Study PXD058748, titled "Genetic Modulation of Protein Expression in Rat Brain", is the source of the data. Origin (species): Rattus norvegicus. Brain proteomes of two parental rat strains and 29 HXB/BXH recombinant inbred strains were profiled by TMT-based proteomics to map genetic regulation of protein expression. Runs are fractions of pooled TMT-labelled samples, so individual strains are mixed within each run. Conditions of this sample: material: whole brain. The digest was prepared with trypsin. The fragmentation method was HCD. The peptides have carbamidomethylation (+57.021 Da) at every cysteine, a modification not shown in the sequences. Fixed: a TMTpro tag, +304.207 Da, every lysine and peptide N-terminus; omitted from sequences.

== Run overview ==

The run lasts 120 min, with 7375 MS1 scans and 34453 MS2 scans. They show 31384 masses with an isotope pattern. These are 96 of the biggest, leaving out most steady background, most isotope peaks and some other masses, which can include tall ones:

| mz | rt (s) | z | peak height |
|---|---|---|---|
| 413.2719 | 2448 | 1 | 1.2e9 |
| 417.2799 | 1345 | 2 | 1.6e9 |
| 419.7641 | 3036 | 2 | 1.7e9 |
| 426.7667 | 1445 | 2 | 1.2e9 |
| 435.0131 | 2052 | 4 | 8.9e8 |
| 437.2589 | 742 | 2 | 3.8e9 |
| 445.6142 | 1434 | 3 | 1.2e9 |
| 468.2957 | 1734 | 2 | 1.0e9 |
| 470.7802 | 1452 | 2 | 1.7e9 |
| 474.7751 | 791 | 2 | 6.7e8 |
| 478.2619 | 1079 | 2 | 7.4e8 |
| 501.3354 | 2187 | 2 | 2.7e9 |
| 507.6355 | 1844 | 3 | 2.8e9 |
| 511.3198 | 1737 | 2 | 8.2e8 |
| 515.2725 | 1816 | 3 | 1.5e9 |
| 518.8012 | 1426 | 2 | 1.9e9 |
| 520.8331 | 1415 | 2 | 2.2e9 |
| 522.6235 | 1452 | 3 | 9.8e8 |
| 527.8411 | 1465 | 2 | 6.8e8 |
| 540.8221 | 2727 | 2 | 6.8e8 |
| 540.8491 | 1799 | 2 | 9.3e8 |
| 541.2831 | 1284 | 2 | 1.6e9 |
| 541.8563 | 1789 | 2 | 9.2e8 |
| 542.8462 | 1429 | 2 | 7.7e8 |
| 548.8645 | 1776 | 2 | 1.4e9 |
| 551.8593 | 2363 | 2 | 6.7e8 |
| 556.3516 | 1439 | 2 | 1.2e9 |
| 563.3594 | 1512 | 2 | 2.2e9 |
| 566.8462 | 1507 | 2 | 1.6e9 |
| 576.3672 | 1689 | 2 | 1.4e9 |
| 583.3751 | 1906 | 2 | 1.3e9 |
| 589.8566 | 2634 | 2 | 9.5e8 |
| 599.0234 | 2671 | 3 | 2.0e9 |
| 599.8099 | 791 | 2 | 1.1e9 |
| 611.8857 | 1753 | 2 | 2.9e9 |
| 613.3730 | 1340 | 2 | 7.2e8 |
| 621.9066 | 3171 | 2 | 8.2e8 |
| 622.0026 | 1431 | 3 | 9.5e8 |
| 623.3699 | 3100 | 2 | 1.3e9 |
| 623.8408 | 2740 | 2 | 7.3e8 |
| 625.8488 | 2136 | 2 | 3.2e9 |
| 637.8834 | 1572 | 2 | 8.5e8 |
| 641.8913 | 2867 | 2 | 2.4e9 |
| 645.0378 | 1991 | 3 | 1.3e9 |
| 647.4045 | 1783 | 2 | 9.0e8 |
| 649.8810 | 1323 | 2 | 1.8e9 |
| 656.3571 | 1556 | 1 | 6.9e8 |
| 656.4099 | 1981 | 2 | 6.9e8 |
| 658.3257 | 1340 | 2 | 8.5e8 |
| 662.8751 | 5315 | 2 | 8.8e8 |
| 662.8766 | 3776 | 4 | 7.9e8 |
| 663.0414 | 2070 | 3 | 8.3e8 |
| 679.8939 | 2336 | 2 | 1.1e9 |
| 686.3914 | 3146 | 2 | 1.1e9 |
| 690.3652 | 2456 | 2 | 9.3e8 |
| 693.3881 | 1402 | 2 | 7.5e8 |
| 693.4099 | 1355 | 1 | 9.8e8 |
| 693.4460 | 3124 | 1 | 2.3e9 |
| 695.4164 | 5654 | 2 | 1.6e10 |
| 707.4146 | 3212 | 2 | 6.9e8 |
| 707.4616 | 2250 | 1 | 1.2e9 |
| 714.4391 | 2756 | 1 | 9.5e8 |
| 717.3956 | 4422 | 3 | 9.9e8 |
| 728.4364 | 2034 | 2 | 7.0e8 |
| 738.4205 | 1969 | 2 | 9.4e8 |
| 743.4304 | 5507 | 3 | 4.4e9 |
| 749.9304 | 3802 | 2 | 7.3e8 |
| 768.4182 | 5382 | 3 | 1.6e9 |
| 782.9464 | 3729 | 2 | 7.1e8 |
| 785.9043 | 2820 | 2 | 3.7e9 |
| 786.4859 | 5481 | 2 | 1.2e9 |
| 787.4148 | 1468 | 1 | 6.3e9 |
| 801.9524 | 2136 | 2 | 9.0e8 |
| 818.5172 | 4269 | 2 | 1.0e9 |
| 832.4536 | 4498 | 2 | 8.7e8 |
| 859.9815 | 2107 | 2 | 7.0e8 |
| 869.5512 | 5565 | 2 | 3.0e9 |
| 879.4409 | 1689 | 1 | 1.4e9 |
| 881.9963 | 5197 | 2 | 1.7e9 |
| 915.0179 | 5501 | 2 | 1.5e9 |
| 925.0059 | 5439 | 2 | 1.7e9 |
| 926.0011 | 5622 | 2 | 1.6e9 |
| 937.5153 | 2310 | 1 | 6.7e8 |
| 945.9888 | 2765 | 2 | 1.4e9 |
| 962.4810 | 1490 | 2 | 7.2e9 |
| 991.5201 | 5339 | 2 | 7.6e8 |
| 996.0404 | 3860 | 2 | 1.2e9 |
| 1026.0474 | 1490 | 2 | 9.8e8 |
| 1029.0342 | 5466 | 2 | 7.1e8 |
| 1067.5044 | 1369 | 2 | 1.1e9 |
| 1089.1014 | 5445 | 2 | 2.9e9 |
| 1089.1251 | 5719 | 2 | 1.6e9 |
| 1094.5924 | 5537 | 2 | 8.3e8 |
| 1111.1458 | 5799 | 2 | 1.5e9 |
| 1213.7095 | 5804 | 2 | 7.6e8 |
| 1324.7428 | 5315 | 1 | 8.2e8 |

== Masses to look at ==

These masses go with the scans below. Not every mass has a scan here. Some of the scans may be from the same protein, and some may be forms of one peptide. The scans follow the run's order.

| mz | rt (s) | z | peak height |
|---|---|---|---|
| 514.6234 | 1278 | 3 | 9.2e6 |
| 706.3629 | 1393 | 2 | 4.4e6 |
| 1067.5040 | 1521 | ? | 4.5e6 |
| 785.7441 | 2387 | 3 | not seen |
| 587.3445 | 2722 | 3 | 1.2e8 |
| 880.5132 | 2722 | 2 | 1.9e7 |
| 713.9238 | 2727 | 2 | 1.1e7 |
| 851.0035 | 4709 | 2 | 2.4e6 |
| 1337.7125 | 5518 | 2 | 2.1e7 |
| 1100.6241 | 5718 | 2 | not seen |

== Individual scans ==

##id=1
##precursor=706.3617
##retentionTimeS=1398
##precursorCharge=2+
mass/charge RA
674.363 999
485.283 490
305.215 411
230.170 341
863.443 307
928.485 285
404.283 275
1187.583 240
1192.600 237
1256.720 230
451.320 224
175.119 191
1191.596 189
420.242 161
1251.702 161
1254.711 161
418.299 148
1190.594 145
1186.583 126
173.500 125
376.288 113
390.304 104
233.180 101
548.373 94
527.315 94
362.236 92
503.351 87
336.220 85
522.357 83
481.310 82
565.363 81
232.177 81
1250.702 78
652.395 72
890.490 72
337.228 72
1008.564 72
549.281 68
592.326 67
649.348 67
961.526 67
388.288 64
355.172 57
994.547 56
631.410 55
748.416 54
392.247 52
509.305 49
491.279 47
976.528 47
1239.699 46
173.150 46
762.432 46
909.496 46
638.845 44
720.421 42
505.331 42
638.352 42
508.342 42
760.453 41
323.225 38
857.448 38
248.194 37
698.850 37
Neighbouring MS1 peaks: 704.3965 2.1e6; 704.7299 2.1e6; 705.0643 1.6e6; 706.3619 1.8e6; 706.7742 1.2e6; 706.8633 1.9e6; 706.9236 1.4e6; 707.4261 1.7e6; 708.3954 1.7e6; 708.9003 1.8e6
Matched peaks: 175.119 is y1+ +R; 549.281 is y4+ +INM[+15.9949]; 420.242 is b1+ +D; 491.279 is b2+ +A; 592.326 is b3+ +T; 649.348 is b4+ +G; 748.416 is b5+ +V; 863.443 is b6+ +D; 976.528 is b7+ +I; 485.283 is y4-CH4SO+; 857.448 is y8-CH4SO+; 928.485 is y9-CH4SO+; 392.247 is a1+; 720.421 is a5+; 674.363 is precursor-CH4SO++; 305.215 is tag ion
Putative peptide: DATGVDINM[+15.9949]R
Confidence: 90%

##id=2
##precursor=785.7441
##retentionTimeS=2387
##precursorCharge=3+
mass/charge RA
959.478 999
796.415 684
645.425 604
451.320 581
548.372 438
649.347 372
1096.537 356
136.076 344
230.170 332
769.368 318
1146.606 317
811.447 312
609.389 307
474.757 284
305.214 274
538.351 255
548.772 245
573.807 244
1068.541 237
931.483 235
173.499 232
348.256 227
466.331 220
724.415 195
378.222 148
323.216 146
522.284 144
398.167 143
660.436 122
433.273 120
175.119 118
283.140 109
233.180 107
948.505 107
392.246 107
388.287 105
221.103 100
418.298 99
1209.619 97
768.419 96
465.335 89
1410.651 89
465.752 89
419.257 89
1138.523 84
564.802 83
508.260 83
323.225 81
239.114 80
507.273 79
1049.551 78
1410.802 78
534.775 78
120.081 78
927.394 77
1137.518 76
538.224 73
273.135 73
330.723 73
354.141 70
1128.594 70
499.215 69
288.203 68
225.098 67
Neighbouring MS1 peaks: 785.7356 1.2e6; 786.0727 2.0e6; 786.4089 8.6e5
Matched peaks: 451.320 is y1+ +K; 538.351 is y2+ +S; 609.389 is y3+ +A; 724.415 is y4+ +D; 811.447 is y5+ +S; 948.505 is y6+ +H; 474.757 is y6++; 1049.551 is y7+ +T; 1146.606 is y8+ +P; 573.807 is y8++; 419.257 is b1+ +N; 649.347 is b3+ +TE; 796.415 is b4+ +F; 959.478 is b5+ +Y; 1096.537 is b6+ +H; 548.772 is b6++; 1209.619 is b7+ +I; 931.483 is y6-NH3+; 465.752 is y6-H2O++; 1128.594 is y8-H2O+; 564.802 is y8-H2O++; 768.419 is a4+; 1068.541 is a6+; 221.103 is TH-H2O internal; 225.098 is HS internal; 239.114 is TH internal; 538.224 is PTHSD internal; 120.081 is Imm-F; 136.076 is Imm-Y; 305.214 is tag ion
Putative peptide: NTEFYHIPTHSDASK
Confidence: 99%

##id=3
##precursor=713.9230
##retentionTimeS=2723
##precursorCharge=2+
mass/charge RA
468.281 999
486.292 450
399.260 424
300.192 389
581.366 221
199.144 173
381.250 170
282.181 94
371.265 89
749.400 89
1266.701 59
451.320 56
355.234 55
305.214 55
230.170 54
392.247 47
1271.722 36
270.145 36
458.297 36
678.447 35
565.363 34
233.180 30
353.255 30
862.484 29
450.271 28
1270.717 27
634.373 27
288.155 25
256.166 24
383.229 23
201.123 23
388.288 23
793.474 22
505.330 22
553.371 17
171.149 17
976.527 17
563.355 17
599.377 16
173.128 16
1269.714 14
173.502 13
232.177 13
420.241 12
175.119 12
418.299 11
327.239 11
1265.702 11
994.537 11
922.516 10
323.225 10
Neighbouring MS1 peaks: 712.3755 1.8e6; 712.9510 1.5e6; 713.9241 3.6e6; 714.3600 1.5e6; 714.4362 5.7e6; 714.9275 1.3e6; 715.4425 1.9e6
Matched peaks: 451.320 is y1+ +K; 565.363 is y2+ +N; 678.447 is y3+ +L; 793.474 is y4+ +D; 922.516 is y5+ +E; 392.247 is b1+ +S; 505.330 is b2+ +L; 634.373 is b3+ +E; 749.400 is b4+ +D; 862.484 is b5+ +L; 976.527 is b6+ +N; 305.214 is tag ion
Putative peptide: SLEDLNK
Confidence: 90%

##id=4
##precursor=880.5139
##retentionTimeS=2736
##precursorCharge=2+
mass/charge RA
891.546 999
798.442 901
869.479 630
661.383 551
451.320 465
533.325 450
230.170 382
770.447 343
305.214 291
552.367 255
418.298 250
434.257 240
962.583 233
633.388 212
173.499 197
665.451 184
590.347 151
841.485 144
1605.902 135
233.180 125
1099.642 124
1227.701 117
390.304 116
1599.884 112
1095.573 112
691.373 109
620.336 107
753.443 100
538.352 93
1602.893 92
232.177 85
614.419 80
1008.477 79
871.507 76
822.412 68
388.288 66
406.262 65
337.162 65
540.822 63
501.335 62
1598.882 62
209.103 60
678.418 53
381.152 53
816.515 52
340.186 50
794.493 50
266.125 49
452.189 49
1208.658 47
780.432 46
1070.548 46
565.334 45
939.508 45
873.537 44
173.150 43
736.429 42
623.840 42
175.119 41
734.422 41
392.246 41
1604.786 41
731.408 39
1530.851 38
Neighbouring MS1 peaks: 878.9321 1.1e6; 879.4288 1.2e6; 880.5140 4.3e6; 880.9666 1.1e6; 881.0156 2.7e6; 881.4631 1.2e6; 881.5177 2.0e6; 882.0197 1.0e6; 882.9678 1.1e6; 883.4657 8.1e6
Matched peaks: 451.320 is y1+ +K; 552.367 is y2+ +T; 665.451 is y3+ +L; 794.493 is y4+ +E; 891.546 is y5+ +P; 962.583 is y6+ +A; 1099.642 is y7+ +H; 1227.701 is y9+ +GA; 418.298 is b1+ +L; 533.325 is b2+ +D; 590.347 is b3+ +G; 661.383 is b4+ +A; 798.442 is b5+ +H; 869.479 is b6+ +A; 1095.573 is b8+ +PE; 1208.658 is b9+ +L; 873.537 is y5-H2O+; 780.432 is b5-H2O+; 390.304 is a1+; 633.388 is a4+; 770.447 is a5+; 841.485 is a6+; 871.507 is precursor-H2O++; 209.103 is AH internal; 266.125 is GAH internal; 337.162 is GAHA internal; 340.186 is PEL internal; 381.152 is DGAH internal; 305.214 is tag ion
Putative peptide: LDGAHAPELTK
Confidence: 99%

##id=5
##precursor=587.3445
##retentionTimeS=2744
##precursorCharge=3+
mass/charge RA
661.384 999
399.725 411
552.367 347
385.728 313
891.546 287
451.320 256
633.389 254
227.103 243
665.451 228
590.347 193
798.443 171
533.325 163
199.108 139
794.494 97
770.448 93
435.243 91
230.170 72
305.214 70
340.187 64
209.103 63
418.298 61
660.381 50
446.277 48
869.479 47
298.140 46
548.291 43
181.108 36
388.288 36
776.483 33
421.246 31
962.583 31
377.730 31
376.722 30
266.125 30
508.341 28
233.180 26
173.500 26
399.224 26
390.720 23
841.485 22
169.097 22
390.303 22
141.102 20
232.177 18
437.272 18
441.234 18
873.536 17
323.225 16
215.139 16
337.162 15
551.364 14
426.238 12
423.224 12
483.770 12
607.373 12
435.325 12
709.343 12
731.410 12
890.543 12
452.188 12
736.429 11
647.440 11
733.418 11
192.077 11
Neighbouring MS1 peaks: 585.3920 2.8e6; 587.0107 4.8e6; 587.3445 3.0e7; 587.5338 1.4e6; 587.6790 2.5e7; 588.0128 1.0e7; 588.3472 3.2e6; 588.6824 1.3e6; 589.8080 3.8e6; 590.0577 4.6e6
The same neutral mass as scan 4, in a different charge state and at about the same time. Shared peaks include that scan's b5+, b6+, y1+, y2+, y3+, y4+, y5+ and y6+.
Matched peaks: 451.320 is y1+ +K; 552.367 is y2+ +T; 665.451 is y3+ +L; 794.494 is y4+ +E; 891.546 is y5+ +P; 446.277 is y5++; 962.583 is y6+ +A; 418.298 is b1+ +L; 533.325 is b2+ +D; 590.347 is b3+ +G; 661.384 is b4+ +A; 798.443 is b5+ +H; 399.725 is b5++; 869.479 is b6+ +A; 435.243 is b6++; 483.770 is b7++ +P; 548.291 is b8++ +E; 647.440 is y3-H2O+; 776.483 is y4-H2O+; 873.536 is y5-H2O+; 437.272 is y5-H2O++; 390.720 is b5-H2O++; 426.238 is b6-H2O++; 390.303 is a1+; 633.389 is a4+; 770.448 is a5+; 841.485 is a6+; 141.102 is AP-CO internal; 169.097 is AP internal; 181.108 is AH-CO internal; 199.108 is PE-CO internal; 209.103 is AH internal; 215.139 is LT internal; 227.103 is PE internal; 266.125 is GAH internal; 298.140 is APE internal; 337.162 is GAHA internal; 340.187 is PEL internal; 441.234 is PELT internal; 305.214 is tag ion
Putative peptide: LDGAHAPELTK
Confidence: 99%

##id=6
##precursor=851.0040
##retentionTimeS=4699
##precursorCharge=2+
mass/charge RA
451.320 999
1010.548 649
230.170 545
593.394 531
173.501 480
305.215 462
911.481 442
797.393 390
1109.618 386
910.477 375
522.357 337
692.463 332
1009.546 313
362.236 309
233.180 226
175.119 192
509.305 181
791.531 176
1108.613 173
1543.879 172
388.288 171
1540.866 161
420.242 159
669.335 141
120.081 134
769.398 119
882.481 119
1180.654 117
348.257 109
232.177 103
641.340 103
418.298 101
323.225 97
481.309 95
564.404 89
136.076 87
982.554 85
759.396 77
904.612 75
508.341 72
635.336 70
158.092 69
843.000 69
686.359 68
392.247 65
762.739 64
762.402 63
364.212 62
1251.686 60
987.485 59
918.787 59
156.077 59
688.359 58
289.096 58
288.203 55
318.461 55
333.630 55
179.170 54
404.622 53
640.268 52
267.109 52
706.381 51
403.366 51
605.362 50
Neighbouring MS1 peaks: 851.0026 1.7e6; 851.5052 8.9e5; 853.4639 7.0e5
Matched peaks: 451.320 is y1+ +K; 522.357 is y2+ +A; 593.394 is y3+ +A; 692.463 is y4+ +V; 791.531 is y5+ +V; 904.612 is y6+ +L; 362.236 is b1+ +G; 509.305 is b2+ +F; 669.335 is b3+ +C; 797.393 is b4+ +Q; 910.477 is b5+ +L; 1009.546 is b6+ +V; 1108.613 is b7+ +V; 481.309 is a2+; 641.340 is a3+; 769.398 is a4+; 882.481 is a5+; 289.096 is CQ internal; 120.081 is Imm-F; 305.215 is tag ion
Putative peptide: GFCQLVVAAK
Confidence: 99%

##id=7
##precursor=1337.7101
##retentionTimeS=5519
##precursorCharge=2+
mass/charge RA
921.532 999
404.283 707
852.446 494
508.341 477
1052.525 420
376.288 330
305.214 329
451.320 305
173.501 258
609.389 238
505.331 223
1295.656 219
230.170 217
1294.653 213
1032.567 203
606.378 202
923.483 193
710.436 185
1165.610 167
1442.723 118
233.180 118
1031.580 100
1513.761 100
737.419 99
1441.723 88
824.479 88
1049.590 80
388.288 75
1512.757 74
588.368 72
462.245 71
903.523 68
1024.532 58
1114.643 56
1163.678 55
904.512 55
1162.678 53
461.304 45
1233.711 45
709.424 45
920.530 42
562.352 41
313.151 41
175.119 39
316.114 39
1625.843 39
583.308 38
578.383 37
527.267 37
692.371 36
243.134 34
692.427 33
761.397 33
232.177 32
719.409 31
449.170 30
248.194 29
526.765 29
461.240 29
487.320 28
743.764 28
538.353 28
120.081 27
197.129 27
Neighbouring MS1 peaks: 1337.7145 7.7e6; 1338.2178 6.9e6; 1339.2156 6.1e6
Matched peaks: 451.320 is y1+ +K; 508.341 is y2+ +G; 609.389 is y3+ +T; 710.436 is y4+ +T; 824.479 is y5+ +N; 921.532 is y6+ +P; 1049.590 is y7+ +Q; 1162.678 is y8+ +I; 1233.711 is y9+ +A; 404.283 is b1+ +V; 505.331 is b2+ +T; 606.378 is b3+ +T; 737.419 is b4+ +M; 852.446 is b5+ +D; 923.483 is b6+ +A; 1052.525 is b7+ +E; 1165.610 is b8+ +L; 1294.653 is b9+ +E; 1441.723 is b10+ +F; 1512.757 is b11+ +A; 1625.843 is b12+ +I; 692.427 is y4-H2O+; 903.523 is y6-H2O+; 904.512 is y6-NH3+; 1031.580 is y7-H2O+; 1032.567 is y7-NH3+; 487.320 is b2-H2O+; 588.368 is b3-H2O+; 719.409 is b4-H2O+; 376.288 is a1+; 578.383 is a3+; 709.424 is a4+; 1024.532 is a7+; 243.134 is EL internal; 313.151 is PNT internal; 316.114 is DAE internal; 449.170 is TTMD internal; 461.240 is LEFA internal; 120.081 is Imm-F; 305.214 is tag ion; 1163.678 is y8+ iso1; 1295.656 is b9+ iso1; 1442.723 is b10+ iso1; 1513.761 is b11+ iso1
Putative peptide: VTTMDAELEFAIQPNTTGK
Confidence: 99%

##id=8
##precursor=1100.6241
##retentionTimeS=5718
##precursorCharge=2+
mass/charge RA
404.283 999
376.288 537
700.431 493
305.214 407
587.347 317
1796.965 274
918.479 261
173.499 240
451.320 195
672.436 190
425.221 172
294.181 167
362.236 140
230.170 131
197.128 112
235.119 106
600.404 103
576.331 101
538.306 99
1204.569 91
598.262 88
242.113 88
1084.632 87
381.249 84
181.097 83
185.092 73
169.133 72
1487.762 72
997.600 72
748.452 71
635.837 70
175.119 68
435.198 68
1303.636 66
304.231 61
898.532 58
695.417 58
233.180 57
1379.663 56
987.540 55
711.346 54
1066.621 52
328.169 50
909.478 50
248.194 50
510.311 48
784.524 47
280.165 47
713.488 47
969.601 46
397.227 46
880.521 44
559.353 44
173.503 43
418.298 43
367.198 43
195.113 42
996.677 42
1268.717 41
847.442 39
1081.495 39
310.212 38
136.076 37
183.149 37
Matched peaks: 175.119 is y1+ +R; 847.442 is y7+; 918.479 is y8+ +A; 1204.569 is y11+ +GND; 1303.636 is y12+ +V; 1487.762 is y14+ +AL; 1796.965 is y17+ +PVI; 404.283 is b1+ +V; 600.404 is b3+ +PV; 713.488 is b4+ +I; 784.524 is b5+ +A; 996.677 is b7+ +LV; 376.288 is a1+; 310.212 is PVI internal; 381.249 is PVIA internal; 305.214 is tag ion
Putative peptide: VPVIALVGNDAGWTQISR
Confidence: 99%

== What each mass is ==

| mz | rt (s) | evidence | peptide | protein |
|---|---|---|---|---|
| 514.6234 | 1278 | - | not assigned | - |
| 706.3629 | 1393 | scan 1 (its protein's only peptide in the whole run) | DATGVDINM[+15.9949]R | Adcy2 (rests on one peptide) |
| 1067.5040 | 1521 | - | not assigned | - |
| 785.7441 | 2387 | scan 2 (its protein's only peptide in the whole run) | NTEFYHIPTHSDASK | Pdlim5 (rests on one peptide) |
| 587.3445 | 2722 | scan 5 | LDGAHAPELTK | Glrx3 |
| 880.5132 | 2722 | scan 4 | LDGAHAPELTK | Glrx3 |
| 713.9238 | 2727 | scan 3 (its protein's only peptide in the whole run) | SLEDLNK | Apoa4 (rests on one peptide) |
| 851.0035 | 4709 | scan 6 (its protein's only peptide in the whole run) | GFCQLVVAAK | Slc12a6 (rests on one peptide) |
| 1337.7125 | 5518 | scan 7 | VTTMDAELEFAIQPNTTGK | Rdx (or a close relative) |
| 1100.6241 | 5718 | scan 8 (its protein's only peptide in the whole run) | VPVIALVGNDAGWTQISR | Ilvbl (rests on one peptide) |